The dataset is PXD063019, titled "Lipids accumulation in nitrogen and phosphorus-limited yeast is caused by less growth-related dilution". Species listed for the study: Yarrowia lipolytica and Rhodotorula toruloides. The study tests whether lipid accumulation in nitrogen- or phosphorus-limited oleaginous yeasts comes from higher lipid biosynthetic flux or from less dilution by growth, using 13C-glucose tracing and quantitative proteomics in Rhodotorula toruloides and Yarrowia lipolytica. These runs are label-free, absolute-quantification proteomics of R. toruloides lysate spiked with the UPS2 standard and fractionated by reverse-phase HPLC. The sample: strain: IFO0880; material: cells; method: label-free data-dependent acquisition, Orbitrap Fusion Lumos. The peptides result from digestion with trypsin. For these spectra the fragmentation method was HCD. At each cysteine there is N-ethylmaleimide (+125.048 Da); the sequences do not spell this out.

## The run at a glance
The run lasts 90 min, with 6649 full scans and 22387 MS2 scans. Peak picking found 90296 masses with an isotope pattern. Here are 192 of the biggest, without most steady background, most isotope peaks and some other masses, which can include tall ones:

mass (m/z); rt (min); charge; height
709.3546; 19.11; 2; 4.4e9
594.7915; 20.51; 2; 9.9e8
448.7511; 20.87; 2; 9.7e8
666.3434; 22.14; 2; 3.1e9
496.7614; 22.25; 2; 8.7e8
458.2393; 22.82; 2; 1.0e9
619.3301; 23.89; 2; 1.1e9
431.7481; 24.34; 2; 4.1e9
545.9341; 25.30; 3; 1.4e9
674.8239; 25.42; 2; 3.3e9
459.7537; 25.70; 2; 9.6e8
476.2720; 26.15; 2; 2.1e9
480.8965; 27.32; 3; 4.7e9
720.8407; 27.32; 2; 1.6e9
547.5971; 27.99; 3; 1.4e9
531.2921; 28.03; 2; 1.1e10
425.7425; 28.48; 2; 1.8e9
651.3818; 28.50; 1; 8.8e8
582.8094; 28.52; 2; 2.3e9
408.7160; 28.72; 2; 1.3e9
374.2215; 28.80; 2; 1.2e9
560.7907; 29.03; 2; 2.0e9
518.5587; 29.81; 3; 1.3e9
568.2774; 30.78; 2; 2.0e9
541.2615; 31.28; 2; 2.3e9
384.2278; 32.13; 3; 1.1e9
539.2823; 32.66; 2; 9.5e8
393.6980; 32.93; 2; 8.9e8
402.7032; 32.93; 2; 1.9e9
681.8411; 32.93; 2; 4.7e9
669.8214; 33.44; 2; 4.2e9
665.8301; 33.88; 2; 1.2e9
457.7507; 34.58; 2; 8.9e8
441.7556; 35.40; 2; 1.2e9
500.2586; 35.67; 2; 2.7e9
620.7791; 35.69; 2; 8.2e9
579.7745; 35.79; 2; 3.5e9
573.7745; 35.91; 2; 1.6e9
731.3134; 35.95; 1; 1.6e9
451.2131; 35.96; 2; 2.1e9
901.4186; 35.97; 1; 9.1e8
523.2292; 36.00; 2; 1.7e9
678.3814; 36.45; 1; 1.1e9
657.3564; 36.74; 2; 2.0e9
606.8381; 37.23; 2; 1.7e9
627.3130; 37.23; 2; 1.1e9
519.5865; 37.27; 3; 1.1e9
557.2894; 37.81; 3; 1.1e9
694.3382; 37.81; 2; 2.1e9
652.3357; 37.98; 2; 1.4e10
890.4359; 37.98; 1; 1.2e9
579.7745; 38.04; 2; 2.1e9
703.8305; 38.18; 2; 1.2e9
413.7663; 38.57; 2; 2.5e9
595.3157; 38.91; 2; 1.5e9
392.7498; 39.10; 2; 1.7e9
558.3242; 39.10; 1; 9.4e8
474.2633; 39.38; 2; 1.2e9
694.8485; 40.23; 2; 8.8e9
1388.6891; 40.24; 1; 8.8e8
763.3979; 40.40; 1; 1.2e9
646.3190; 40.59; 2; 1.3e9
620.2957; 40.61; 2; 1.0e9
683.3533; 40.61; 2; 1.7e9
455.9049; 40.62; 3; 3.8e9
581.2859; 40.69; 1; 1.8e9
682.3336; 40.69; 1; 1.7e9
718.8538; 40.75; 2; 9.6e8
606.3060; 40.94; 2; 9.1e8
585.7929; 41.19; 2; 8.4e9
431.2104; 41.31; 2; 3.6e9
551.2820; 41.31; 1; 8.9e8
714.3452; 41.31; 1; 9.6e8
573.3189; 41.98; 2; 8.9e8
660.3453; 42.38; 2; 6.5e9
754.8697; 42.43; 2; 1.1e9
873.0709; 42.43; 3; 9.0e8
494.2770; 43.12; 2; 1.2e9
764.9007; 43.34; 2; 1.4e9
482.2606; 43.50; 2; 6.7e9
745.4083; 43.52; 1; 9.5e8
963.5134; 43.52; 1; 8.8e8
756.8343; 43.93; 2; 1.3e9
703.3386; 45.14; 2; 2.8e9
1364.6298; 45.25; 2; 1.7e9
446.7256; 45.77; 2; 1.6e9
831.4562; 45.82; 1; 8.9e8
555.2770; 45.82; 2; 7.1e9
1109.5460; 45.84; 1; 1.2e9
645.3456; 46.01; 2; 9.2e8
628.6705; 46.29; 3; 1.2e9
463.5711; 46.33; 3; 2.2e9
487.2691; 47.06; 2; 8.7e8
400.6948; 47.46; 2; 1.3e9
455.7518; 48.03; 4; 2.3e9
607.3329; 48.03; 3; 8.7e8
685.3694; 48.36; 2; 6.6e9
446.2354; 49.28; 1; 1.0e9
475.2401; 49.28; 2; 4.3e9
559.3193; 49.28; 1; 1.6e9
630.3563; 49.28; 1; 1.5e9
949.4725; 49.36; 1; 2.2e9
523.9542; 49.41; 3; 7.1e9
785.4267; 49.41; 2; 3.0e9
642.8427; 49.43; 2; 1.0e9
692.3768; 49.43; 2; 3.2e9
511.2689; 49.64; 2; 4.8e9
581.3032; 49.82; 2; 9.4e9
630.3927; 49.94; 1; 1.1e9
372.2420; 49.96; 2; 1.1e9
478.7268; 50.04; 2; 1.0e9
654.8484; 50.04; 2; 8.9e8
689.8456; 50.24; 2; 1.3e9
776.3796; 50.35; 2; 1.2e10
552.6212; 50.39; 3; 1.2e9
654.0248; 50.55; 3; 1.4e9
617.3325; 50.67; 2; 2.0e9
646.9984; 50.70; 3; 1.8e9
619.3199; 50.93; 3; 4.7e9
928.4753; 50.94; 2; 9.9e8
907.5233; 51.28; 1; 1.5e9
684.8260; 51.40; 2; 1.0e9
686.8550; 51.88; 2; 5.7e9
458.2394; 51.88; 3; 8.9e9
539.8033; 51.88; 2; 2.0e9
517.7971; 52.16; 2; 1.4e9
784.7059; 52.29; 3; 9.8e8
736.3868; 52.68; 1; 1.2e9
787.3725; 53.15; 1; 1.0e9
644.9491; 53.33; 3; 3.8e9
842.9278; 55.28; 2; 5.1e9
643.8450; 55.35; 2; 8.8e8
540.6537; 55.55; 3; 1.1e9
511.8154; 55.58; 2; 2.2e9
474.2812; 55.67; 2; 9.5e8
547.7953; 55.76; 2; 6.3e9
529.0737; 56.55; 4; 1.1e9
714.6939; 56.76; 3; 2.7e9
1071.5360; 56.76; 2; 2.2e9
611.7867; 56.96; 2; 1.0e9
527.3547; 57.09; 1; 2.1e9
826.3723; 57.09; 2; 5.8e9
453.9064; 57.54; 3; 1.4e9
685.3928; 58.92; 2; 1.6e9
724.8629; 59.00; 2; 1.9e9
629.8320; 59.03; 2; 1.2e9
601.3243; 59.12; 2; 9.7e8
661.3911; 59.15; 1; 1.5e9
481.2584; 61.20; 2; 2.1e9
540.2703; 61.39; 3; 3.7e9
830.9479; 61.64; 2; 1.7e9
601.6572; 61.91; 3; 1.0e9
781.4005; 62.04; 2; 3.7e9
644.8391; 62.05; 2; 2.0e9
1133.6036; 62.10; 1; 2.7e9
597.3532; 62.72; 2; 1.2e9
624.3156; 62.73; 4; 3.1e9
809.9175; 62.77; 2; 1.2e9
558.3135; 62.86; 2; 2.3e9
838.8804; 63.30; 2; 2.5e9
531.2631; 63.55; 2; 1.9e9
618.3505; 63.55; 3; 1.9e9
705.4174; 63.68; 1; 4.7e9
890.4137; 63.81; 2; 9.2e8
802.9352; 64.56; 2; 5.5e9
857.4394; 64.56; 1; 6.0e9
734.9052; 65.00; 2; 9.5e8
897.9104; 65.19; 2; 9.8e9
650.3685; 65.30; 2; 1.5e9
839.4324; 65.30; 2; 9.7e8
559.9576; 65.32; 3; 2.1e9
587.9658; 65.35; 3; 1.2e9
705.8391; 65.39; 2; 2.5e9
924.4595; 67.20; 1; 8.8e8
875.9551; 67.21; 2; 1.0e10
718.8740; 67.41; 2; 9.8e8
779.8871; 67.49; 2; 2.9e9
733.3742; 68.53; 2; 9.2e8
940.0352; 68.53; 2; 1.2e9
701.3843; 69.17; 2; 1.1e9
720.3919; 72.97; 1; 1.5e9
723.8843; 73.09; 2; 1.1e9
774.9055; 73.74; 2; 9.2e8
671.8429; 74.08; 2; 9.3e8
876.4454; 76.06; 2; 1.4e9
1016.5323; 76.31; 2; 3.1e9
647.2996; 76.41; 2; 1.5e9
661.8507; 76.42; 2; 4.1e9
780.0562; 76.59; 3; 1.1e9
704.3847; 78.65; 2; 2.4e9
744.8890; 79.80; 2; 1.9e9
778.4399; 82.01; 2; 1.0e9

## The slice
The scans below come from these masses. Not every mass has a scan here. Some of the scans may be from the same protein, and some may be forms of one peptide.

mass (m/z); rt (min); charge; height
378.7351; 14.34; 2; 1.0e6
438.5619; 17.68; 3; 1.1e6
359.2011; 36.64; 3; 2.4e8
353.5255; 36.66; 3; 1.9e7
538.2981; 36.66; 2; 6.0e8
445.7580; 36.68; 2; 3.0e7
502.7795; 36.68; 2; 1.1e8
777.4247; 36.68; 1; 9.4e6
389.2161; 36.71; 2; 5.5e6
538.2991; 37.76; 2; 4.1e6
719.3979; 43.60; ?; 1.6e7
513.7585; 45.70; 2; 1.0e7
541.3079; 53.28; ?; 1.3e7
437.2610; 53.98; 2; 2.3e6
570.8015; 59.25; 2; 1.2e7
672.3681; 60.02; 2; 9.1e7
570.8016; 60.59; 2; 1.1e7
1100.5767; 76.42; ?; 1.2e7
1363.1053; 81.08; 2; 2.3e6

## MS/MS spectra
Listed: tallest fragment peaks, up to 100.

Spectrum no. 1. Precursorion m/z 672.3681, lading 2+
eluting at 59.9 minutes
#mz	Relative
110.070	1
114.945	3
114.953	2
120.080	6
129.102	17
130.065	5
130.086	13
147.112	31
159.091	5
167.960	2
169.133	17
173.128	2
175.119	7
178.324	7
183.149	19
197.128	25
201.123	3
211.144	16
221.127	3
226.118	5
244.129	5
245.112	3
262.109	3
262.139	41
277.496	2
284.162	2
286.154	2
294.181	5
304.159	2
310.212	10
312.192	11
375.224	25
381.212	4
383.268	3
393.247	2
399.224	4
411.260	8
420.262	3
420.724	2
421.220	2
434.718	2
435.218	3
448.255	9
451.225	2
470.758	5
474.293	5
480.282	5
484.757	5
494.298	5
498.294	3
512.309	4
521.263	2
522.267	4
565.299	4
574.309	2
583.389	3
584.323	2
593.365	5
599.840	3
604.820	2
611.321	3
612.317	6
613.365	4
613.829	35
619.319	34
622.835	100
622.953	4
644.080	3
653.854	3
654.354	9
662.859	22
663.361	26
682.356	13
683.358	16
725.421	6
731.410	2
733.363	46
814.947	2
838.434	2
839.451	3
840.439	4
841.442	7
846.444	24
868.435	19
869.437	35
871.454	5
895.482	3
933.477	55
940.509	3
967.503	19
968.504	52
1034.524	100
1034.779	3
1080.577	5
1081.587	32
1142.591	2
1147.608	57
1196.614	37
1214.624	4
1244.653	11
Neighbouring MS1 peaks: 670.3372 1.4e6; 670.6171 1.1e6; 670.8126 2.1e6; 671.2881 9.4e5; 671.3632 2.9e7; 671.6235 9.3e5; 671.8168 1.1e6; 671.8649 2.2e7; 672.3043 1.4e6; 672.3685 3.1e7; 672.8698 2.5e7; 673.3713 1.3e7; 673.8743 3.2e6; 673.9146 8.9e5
Labelled peaks: F immonium 120.080, a2 169.133, internal SI-CO 173.128, y1 175.119, internal PL-CO 183.149, b2 197.128, internal SI 201.123, internal PL 211.144, y2-H2O 286.154, internal PLT-H2O 294.181, y2 304.159, b3 310.212, internal PLT 312.192, a4 383.268, b4-H2O 393.247, internal PLTS 399.224, b4 411.260, y3 451.225, b5-H2O 480.282, b5 498.294, internal PLTSI 512.309, y4 522.267, y10-H2O++ 565.299, y10++ 574.309, b6-H2O 593.365, y11-H2O++ 613.829, y5 619.319, y11++ 622.835, precursor-H2O++ 663.361, b7 725.421, y6 733.363, y7 846.444, y8 933.477, y9 1034.524, y10 1147.608, y11 1244.653
Sequence: VPLTSINPAFER
Confidence: 99%

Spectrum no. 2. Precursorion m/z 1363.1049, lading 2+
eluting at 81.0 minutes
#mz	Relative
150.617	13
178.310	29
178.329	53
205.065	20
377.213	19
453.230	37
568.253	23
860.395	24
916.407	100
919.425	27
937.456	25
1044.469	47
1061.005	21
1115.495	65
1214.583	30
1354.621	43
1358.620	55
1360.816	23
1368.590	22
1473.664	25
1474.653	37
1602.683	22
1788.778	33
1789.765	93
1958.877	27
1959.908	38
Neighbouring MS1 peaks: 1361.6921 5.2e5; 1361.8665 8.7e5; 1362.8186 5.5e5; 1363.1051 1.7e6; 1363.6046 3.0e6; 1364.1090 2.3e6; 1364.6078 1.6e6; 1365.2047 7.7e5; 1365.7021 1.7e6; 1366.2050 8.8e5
Labelled peaks: b2 205.065, y3 453.230, y4 568.253, y8 916.407, b9-H2O 919.425, b9 937.456, y9 1044.469, y10 1115.495, y11 1214.583, y13 1358.620, y14 1473.664, y15 1602.683, y16 1788.778, y18 1958.877
Sequence: GM(ox)IGTYQGIWEDGSVAQGGYADFMR
Confidence: 99%

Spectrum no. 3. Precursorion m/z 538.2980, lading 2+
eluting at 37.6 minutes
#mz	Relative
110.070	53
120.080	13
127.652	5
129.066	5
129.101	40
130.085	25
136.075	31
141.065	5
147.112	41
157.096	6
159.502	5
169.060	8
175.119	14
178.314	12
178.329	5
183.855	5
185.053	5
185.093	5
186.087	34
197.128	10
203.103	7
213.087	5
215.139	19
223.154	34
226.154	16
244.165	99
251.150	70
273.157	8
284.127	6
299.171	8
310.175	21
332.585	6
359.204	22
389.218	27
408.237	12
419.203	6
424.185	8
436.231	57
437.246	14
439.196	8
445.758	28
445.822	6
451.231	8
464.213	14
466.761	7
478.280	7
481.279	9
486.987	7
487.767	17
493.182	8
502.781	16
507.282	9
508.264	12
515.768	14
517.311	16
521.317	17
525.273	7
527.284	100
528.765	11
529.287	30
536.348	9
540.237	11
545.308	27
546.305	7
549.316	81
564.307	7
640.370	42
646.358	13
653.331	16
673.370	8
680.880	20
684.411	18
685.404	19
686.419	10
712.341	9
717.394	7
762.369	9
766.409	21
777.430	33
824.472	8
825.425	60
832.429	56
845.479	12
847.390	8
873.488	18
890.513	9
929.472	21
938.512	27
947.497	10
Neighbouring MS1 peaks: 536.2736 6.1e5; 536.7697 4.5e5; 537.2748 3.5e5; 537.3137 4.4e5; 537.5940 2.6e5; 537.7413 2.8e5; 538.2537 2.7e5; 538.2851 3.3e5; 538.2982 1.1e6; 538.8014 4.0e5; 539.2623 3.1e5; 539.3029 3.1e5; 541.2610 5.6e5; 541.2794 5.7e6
Labelled peaks: H immonium 110.070, y1-H2O 129.101, y1-NH3 130.085, y1 147.112, b2-NH3 169.060, b2 186.087, internal LH-CO 223.154, y2-H2O 226.154, y2 244.165, internal LH 251.150, b3 299.171, y7++ 389.218, a4 408.237, b4-NH3 419.203, b4 436.231, y8-NH3++ 437.246, y8++ 445.758, internal NLHI 478.280, y9++ 502.781, a5 521.317, y5 527.284, precursor-H2O++ 529.287, b5 549.316, y6 640.370, b6 646.358, y7 777.430, b8 832.429, y8-NH3 873.488, y8 890.513, b9 929.472
Sequence: ANLHIPGEPK
Confidence: 99%

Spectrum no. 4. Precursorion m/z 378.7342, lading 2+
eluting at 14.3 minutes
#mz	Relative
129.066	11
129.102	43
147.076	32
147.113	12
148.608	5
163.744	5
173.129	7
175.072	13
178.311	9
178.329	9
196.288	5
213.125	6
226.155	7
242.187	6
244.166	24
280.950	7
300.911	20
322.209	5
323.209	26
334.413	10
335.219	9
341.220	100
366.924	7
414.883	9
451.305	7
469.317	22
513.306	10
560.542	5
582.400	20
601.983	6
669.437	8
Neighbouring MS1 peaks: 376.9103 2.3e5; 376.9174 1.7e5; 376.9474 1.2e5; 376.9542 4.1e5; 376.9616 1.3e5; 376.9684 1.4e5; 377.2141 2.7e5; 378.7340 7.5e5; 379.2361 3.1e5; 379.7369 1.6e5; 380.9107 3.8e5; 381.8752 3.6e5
Labelled peaks: y1-H2O 129.102, a2 147.076, y1 147.113, b2 175.072, y2-H2O 226.155, internal LK 242.187, y2 244.166, y3-H2O 323.209, y6++ 335.219, y3 341.220, y4-H2O 451.305, y4 469.317, b5 513.306, y5 582.400, y6 669.437
Sequence: SSLKPPK
Confidence: 99%

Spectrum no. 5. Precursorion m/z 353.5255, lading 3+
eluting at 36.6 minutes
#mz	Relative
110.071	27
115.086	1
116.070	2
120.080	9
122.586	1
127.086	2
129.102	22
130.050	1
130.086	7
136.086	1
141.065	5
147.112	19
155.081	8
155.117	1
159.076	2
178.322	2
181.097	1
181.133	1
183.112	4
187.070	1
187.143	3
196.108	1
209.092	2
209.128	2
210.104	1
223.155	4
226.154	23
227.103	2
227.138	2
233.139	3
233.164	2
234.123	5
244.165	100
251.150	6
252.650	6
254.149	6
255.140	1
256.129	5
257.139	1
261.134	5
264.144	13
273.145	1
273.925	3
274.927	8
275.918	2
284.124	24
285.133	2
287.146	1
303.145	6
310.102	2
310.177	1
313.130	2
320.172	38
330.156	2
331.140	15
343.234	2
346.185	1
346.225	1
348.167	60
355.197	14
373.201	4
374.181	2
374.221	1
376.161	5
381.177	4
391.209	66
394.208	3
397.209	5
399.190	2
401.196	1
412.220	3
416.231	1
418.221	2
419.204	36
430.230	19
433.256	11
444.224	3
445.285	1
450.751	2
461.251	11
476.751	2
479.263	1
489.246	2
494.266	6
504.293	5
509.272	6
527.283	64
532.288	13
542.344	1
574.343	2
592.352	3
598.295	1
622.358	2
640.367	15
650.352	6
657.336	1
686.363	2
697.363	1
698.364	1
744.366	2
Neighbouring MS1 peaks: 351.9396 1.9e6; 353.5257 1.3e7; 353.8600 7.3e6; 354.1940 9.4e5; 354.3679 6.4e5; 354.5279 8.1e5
Relative to scan 3, the neutral mass is about 17.03 Da lighter. Recurring here: that scan's y1, y2, y5 and y6. Shifted by that mass, divided by the ion's charge: that scan's b4 to 419.204, b5 to 532.288, y9++ to 494.266.
Labelled peaks: H immonium 110.071, y2++ 122.586, internal PG-CO 127.086, y1-H2O 129.102, y1-NH3 130.086, a2 141.065, y1 147.112, internal PG 155.081, internal GE-CO 159.076, internal GE 187.070, internal EP-H2O 209.092, b4++ 210.104, internal LH-CO 223.155, y2-H2O 226.154, internal EP 227.103, y2-NH3 227.138, y2 244.165, internal LH 251.150, a3 254.149, y5-H2O++ 255.140, y5++ 264.144, internal PGE 284.124, internal N(-nh3)LH 348.167, y3-H2O 355.197, y3 373.201, internal PGEP 381.177, a4 391.209, internal IPGE 397.209, b4-H2O 401.196, y4-H2O 412.220, b4 419.204, y4 430.230, internal N(-nh3)LHI 461.251, y9++ 494.266, a5 504.293, y5-H2O 509.272, y5 527.283, b5 532.288, y6-H2O 622.358, y6 640.367, b7 686.363
Sequence: AN(-nh3)LHIPGEPK
Confidence: 70%

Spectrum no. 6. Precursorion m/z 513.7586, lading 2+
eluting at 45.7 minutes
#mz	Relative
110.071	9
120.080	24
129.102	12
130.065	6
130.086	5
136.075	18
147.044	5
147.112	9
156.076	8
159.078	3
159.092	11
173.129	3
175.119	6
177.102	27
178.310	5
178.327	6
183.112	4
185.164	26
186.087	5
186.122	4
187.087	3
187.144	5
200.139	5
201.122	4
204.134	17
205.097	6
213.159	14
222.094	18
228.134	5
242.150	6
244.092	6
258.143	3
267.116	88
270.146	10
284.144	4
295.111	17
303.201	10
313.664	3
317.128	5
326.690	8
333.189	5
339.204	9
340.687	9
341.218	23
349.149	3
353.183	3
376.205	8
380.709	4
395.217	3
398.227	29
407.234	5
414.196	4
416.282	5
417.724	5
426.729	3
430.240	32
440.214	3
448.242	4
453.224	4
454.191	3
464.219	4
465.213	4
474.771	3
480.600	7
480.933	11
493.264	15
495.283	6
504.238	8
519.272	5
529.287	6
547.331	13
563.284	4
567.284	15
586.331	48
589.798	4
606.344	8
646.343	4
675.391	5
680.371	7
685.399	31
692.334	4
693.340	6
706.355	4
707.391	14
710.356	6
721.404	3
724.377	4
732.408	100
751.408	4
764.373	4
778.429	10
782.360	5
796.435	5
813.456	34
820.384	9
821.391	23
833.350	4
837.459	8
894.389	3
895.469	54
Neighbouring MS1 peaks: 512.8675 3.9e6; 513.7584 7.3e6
Labelled peaks: y1-H2O 129.102, y1-NH3 130.086, Y immonium 136.075, y1 147.112, y2-H2O 186.122, y2 204.134, a2 267.116, b2 295.111, y3 303.201, internal GQM 317.128, internal YGQ 349.149, y4 416.282, y8++ 448.242, y5 547.331, y6 675.391, y7 732.408, y8 895.469
Sequence: MYGQMLVGK
Confidence: 99%

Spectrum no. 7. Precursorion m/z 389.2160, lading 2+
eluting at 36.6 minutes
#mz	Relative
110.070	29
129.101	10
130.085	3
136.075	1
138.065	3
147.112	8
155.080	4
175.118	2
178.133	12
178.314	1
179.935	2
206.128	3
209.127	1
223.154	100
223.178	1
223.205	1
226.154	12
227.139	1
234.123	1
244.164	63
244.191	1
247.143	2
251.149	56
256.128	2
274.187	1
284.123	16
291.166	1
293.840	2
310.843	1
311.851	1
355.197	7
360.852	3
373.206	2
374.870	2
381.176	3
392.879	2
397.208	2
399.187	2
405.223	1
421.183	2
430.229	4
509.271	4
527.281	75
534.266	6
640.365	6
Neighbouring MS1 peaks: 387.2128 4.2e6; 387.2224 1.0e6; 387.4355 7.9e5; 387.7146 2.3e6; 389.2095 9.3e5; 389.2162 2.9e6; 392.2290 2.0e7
Compared with scan 3, the neutral mass is about 298.16 Da lighter. Recurring here: scan 3's y1, y2, y5 and y6. Shifted by that mass: scan 3's b5 to 251.149 (b2 here), b8 to 534.266 (b5 here).
Labelled peaks: H immonium 110.070, y1-H2O 129.101, y1-NH3 130.085, y1 147.112, internal PG 155.080, a2 223.154, y2-H2O 226.154, y2-NH3 227.139, y2 244.164, b2 251.149, internal PGE 284.123, y3-H2O 355.197, y3 373.206, internal PGEP 381.176, internal IPGE 397.208, b4 405.223, y4 430.229, y5-H2O 509.271, y5 527.281, b5 534.266, y6 640.365
Sequence: HIPGEPK
Confidence: 99%

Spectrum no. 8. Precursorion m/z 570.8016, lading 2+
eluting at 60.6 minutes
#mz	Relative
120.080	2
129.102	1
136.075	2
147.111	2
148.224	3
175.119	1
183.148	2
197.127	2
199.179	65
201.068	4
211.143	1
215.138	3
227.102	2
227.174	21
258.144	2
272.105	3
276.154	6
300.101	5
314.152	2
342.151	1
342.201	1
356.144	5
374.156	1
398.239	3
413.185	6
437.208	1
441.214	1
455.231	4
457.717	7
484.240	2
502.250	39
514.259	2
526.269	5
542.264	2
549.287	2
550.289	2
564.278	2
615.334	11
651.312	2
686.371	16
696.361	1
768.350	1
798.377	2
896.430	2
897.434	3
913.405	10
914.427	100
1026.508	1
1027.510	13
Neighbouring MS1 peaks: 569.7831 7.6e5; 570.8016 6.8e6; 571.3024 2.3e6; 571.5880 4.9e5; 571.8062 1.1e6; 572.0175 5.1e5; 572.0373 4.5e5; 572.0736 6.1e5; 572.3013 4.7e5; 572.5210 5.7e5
Labelled peaks: y1-H2O 129.102, y1 147.111, internal LP-CO 183.148, a2 199.179, internal LP 211.143, internal PE 227.102, b2 227.174, y2-H2O 258.144, internal CA-CO 272.105, y2 276.154, internal CA 300.101, internal PEE 356.144, internal ICA 413.185, b3 455.231, y7++ 457.717, y4-H2O 484.240, y4 502.250, y8++ 514.259, b4 526.269, y5 615.334, y6 686.371, y7 914.427, y8 1027.510
Sequence: IICALPEEK
Confidence: 99%

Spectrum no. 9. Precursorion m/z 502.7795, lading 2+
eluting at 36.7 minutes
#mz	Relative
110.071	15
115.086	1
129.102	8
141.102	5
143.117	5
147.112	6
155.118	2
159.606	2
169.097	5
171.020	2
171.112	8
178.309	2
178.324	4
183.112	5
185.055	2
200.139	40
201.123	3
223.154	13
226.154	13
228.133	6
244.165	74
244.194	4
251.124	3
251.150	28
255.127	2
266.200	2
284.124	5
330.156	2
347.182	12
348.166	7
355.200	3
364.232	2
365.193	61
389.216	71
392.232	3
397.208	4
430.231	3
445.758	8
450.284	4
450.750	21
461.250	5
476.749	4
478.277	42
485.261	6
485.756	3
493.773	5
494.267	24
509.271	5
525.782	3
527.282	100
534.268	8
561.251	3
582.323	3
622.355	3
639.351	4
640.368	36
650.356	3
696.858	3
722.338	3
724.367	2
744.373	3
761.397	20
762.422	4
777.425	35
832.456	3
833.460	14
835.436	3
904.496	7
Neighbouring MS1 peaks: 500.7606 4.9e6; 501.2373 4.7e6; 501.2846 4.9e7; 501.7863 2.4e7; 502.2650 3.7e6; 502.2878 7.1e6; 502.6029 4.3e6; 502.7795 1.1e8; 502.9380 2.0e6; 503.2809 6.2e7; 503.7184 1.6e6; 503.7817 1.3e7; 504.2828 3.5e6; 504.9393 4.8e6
Relative to scan 3, this peptide measures about 71.04 Da lighter. Shared peaks include scan 3's y1, y2, y5, y6, y7, y7++ and y8++. Moved by the same mass: that scan's b3 to 228.133 (b2 here), b4 to 365.193 (b3 here), b5 to 478.277 (b4 here), b8 to 761.397 (b7 here).
Labelled peaks: H immonium 110.071, y1-H2O 129.102, y1 147.112, a2 200.139, internal LH-CO 223.154, y2-H2O 226.154, b2 228.133, y2 244.165, internal LH 251.150, internal PGE 284.124, b3-H2O 347.182, b3-NH3 348.166, y3-H2O 355.200, internal LHI 364.232, b3 365.193, y7++ 389.216, internal IPGE 397.208, y4 430.231, y8++ 445.758, a4 450.284, b4-NH3 461.250, b4 478.277, precursor-H2O++ 493.773, precursor-NH3++ 494.267, y5-H2O 509.271, y5 527.282, y6-H2O 622.355, y6 640.368, b7-NH3 744.373, b7 761.397, y7 777.425
Sequence: NLHIPGEPK
Confidence: 99%

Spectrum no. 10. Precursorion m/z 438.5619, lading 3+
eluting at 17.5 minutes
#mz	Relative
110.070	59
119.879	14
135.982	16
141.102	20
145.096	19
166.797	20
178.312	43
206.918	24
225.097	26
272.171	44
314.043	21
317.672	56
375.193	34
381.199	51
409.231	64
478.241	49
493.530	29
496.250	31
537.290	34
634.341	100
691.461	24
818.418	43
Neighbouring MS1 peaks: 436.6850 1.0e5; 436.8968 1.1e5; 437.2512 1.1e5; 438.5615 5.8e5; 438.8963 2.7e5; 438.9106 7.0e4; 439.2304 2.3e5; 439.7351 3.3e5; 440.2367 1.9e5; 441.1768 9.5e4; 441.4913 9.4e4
Labelled peaks: H immonium 110.070, a2 145.096, internal HS 225.097, y2 272.171, y5++ 317.672, y10+++ 381.199, y3 409.231, b5-H2O 478.241, b5 496.250, y4 537.290, y5 634.341, y7 818.418
Sequence: TAHSVPSPQHPR
Confidence: 90%

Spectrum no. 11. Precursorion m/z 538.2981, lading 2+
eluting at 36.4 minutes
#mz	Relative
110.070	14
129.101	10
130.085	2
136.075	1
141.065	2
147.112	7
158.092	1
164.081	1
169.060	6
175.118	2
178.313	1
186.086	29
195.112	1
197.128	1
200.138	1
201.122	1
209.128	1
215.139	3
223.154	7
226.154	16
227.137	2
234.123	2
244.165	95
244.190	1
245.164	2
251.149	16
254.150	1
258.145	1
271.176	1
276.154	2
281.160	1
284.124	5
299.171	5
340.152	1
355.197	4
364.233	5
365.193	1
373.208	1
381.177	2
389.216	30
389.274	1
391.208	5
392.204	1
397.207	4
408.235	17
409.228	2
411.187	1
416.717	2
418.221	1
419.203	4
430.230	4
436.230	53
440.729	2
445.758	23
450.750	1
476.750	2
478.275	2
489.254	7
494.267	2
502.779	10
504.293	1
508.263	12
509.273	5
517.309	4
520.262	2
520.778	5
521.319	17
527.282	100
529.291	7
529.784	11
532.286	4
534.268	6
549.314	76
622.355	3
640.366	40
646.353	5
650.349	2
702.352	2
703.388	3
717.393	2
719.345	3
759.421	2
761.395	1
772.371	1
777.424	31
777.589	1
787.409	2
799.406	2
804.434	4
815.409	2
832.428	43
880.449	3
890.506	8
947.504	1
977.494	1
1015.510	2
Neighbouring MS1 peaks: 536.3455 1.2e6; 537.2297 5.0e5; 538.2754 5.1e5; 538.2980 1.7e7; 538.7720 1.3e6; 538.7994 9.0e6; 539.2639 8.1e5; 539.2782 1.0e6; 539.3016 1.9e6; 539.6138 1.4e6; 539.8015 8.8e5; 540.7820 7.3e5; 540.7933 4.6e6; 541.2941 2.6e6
Same precursor as scan 3. Recurring here: scan 3's y2, y5, y6, y7, y7++, y8, y8++ and y9++.
Labelled peaks: H immonium 110.070, y1-H2O 129.101, y1-NH3 130.085, y1 147.112, a2 158.092, b2-NH3 169.060, b2 186.086, internal LH-CO 223.154, y2-H2O 226.154, y2-NH3 227.137, y2 244.165, internal LH 251.149, a3 271.176, b3-H2O 281.160, internal PGE 284.124, b3 299.171, y3-H2O 355.197, internal LHI 364.233, internal NLH 365.193, y3 373.208, internal PGEP 381.177, y7++ 389.216, internal IPGE 397.207, a4 408.235, b8++ 416.717, b4-H2O 418.221, b4-NH3 419.203, y4 430.230, b4 436.230, y8++ 445.758, internal NLHI 478.275, y9-NH3++ 494.267, y9++ 502.779, y5-H2O 509.273, a5 521.319, y5 527.282, precursor-H2O++ 529.291, precursor-NH3++ 529.784, b5-NH3 532.286, b5 549.314, y6-H2O 622.355, y6 640.366, b7 703.388, y7-H2O 759.421, y7 777.424, a8 804.434, b8-NH3 815.409, b8 832.428, y8 890.506
Sequence: ANLHIPGEPK
Confidence: 99%

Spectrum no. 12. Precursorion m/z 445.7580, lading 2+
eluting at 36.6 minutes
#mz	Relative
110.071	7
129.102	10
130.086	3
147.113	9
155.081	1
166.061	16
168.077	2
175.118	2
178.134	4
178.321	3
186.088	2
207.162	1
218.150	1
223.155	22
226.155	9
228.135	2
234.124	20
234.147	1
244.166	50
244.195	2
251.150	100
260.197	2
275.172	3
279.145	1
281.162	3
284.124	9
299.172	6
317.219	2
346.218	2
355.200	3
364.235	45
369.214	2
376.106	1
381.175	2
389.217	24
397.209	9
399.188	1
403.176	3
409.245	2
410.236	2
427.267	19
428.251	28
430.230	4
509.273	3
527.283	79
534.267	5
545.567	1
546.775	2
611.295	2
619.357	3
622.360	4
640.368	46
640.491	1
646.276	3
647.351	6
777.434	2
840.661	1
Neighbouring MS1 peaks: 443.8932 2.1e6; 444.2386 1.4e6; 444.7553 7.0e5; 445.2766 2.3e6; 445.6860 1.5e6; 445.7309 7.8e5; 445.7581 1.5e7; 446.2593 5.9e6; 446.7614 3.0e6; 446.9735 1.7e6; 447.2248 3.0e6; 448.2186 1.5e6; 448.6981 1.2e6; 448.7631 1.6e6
Relative to scan 7, this peptide measures about 113.08 Da heavier. The two peak together, so the shorter may have broken off the longer in the ion source. Recurring here: scan 7's y1, y2, y4, y5 and y6. Shifted by that mass: scan 7's b2 to 364.235 (b3 here), b5 to 647.351 (b6 here).
Labelled peaks: H immonium 110.071, y1-H2O 129.102, y1-NH3 130.086, y1 147.113, internal PG 155.081, a2 223.155, y2-H2O 226.155, y2 244.166, b2 251.150, internal PGE 284.124, y3-H2O 355.200, b3 364.235, internal PGEP 381.175, y7++ 389.217, internal IPGE 397.209, y4 430.230, y5-H2O 509.273, y5 527.283, a6 619.357, y6-H2O 622.360, y6 640.368, b6 647.351, y7 777.434
Sequence: LHIPGEPK
Confidence: 99%

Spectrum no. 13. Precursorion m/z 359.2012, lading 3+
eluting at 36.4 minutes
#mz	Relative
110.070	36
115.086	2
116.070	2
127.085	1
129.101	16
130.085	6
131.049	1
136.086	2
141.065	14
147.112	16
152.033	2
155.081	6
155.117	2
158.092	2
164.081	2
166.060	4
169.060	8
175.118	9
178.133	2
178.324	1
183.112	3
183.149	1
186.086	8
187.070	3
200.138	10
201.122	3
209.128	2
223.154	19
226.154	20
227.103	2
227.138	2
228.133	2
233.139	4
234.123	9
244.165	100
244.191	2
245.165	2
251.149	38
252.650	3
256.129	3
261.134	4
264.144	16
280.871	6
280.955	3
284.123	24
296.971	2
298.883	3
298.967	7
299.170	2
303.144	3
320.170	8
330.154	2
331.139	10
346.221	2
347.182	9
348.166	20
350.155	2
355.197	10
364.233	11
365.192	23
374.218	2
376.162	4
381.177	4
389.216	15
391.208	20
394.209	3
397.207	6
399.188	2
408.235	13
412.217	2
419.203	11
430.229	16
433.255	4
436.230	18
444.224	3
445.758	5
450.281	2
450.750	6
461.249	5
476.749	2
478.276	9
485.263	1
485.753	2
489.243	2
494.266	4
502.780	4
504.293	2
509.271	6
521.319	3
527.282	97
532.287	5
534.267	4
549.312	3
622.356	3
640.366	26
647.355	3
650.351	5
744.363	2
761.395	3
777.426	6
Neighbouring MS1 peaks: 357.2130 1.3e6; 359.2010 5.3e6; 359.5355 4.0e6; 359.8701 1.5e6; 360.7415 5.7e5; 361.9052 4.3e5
The same neutral mass as scan 11, in a different charge state and at about the same time. Shared peaks include scan 11's y2, y4, y5, y6, y7, y7++, y8++ and y9++.
Labelled peaks: H immonium 110.070, internal PG-CO 127.085, y1-H2O 129.101, y1-NH3 130.085, y1 147.112, internal PG 155.081, a2 158.092, b2-NH3 169.060, b2 186.086, internal GE 187.070, internal NL-CO 200.138, internal LH-CO 223.154, y2-H2O 226.154, internal EP 227.103, y2-NH3 227.138, internal NL 228.133, y2 244.165, internal LH 251.149, y5++ 264.144, internal PGE 284.123, b3 299.170, y3-H2O 355.197, internal LHI 364.233, internal NLH 365.192, internal PGEP 381.177, y7++ 389.216, internal IPGE 397.207, a4 408.235, y4-H2O 412.217, b4-NH3 419.203, y4 430.229, b4 436.230, y8++ 445.758, internal NLHI 478.276, y9-NH3++ 494.266, y9++ 502.780, y5-H2O 509.271, a5 521.319, y5 527.282, b5-NH3 532.287, b5 549.312, y6-H2O 622.356, y6 640.366, y7 777.426
Sequence: ANLHIPGEPK
Confidence: 99%

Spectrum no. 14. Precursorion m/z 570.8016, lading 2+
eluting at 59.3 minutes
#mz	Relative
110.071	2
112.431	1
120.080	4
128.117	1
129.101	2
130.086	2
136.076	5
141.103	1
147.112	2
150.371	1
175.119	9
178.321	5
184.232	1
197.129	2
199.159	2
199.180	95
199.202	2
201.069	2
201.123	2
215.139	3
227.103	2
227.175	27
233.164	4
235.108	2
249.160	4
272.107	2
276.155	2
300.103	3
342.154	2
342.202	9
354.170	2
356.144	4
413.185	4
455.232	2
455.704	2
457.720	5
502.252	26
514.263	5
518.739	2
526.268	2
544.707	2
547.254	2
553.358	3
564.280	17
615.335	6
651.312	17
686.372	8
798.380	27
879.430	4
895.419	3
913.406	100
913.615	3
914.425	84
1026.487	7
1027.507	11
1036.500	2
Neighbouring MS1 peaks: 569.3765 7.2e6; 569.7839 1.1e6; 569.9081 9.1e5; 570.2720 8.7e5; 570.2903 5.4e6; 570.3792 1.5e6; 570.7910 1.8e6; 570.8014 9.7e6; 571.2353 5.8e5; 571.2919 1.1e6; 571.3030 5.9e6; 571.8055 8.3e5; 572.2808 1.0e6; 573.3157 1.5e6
Same precursor as scan 8. The peaks in common include scan 8's y2, y4, y5, y6, y7, y7++, y8 and y8++.
Labelled peaks: y1-H2O 129.101, y1-NH3 130.086, y1 147.112, a2 199.180, internal PE 227.103, b2 227.175, internal CA-CO 272.107, y2 276.155, internal CA 300.103, internal PEE 356.144, internal ICA 413.185, b3 455.232, y7++ 457.720, y4 502.252, y8++ 514.263, b4 526.268, y5 615.335, y6 686.372, y7 914.425, y8 1027.507
Sequence: IICALPEEK
Confidence: 99%

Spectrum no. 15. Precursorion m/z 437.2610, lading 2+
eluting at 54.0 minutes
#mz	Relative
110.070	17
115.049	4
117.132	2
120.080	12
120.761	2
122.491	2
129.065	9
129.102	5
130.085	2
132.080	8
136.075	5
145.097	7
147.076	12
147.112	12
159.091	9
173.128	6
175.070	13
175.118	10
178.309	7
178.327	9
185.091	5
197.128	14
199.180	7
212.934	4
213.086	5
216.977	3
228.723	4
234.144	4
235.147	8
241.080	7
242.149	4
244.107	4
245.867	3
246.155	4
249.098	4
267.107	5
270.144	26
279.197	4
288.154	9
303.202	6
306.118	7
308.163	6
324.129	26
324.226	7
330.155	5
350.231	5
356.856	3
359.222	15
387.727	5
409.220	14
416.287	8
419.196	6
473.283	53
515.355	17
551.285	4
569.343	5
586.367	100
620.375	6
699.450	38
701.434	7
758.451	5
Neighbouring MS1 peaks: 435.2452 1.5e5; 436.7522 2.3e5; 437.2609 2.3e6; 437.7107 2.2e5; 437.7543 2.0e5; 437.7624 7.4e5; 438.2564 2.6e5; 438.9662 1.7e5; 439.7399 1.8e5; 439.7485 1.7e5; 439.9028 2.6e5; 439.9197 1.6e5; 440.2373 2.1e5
Labelled peaks: a2 147.076, b2 175.070, y1 175.118, b3-H2O 270.144, b3 288.154, y6++ 350.231, y4 473.283, y5-NH3 569.343, y5 586.367, y6 699.450
Sequence: SSILNALR
Confidence: 85%
Probable co-eluting peptide: GGGWVLGVK [z=2] - b2 115.049, y1 147.112, y3 303.202, y4 416.287, y5 515.355, y6 701.434, y7 758.451

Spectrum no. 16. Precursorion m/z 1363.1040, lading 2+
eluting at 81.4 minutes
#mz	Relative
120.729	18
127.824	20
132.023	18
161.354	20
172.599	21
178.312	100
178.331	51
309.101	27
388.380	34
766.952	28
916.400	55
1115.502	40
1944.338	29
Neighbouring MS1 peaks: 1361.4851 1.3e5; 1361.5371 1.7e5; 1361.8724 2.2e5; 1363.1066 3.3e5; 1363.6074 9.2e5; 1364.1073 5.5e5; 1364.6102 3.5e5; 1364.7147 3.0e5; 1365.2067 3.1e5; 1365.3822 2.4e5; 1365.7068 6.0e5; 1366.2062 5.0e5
Labelled peaks: y8 916.400, y10 1115.502
Sequence: GM(ox)IGTYQGIWEDGSVAQGGYADFMR
Confidence: 60%

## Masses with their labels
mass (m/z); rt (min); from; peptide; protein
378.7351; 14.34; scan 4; SSLKPPK; BY PROTMAP: gi|342320884|gb|EGU12822.1| NADP-dependent alcohol dehydrogenase [Rhodotorula glutinis ATCC 204091] (A0A0K3CCX8)
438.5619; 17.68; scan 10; TAHSVPSPQHPR; Trafficking protein particle complex subunit (A0A061BD90)
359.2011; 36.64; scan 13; ANLHIPGEPK; BY PROTMAP: gi|342320884|gb|EGU12822.1| NADP-dependent alcohol dehydrogenase [Rhodotorula glutinis ATCC 204091] (A0A0K3CCX8)
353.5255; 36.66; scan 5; AN(-nh3)LHIPGEPK (uncertain); BY PROTMAP: gi|342320884|gb|EGU12822.1| NADP-dependent alcohol dehydrogenase [Rhodotorula glutinis ATCC 204091] (A0A0K3CCX8), if the peptide is right
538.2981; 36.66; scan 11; ANLHIPGEPK; BY PROTMAP: gi|342320884|gb|EGU12822.1| NADP-dependent alcohol dehydrogenase [Rhodotorula glutinis ATCC 204091] (A0A0K3CCX8)
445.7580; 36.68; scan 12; LHIPGEPK; BY PROTMAP: gi|342320884|gb|EGU12822.1| NADP-dependent alcohol dehydrogenase [Rhodotorula glutinis ATCC 204091] (A0A0K3CCX8)
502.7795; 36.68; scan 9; NLHIPGEPK; BY PROTMAP: gi|342320884|gb|EGU12822.1| NADP-dependent alcohol dehydrogenase [Rhodotorula glutinis ATCC 204091] (A0A0K3CCX8)
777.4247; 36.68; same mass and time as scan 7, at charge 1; HIPGEPK; BY PROTMAP: gi|342320884|gb|EGU12822.1| NADP-dependent alcohol dehydrogenase [Rhodotorula glutinis ATCC 204091] (A0A0K3CCX8)
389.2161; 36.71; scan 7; HIPGEPK; BY PROTMAP: gi|342320884|gb|EGU12822.1| NADP-dependent alcohol dehydrogenase [Rhodotorula glutinis ATCC 204091] (A0A0K3CCX8)
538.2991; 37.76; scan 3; ANLHIPGEPK; BY PROTMAP: gi|342320884|gb|EGU12822.1| NADP-dependent alcohol dehydrogenase [Rhodotorula glutinis ATCC 204091] (A0A0K3CCX8)
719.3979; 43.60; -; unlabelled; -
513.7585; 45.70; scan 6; MYGQMLVGK; BY PROTMAP: gi|342320884|gb|EGU12822.1| NADP-dependent alcohol dehydrogenase [Rhodotorula glutinis ATCC 204091] (A0A0K3CCX8)
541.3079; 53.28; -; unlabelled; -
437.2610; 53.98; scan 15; SSILNALR; CP-type G domain-containing protein (A0A0K3C784)
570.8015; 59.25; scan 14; IICALPEEK; BY PROTMAP: gi|342320884|gb|EGU12822.1| NADP-dependent alcohol dehydrogenase [Rhodotorula glutinis ATCC 204091] (A0A0K3CCX8)
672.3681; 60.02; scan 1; VPLTSINPAFER; CP-type G domain-containing protein (A0A0K3C784)
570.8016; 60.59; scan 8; IICALPEEK; BY PROTMAP: gi|342320884|gb|EGU12822.1| NADP-dependent alcohol dehydrogenase [Rhodotorula glutinis ATCC 204091] (A0A0K3CCX8)
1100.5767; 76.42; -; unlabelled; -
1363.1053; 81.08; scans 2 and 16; GM(ox)IGTYQGIWEDGSVAQGGYADFMR; BY PROTMAP: gi|342320884|gb|EGU12822.1| NADP-dependent alcohol dehydrogenase [Rhodotorula glutinis ATCC 204091] (A0A0K3CCX8)

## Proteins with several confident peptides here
- Scans 1 and 15: 2 peptides of CP-type G domain-containing protein (FGENESH: predicted gene_1.161, A0A0K3C784). These scans cover residues 48-59 and 158-165 of its 547 residues.
- Scans 2, 3, 4, 6, 7, 8, 9, 11, 12, 13 and 14: 8 peptides of BY PROTMAP: gi|342320884|gb|EGU12822.1| NADP-dependent alcohol dehydrogenase [Rhodotorula glutinis ATCC 204091] (FGENESH: predicted gene_5.169, A0A0K3CCX8). These scans cover residues 77-83, 205-214, 329-353, 511-519 and 523-531 of its 590 residues. Scans 5 and 16 may belong here too.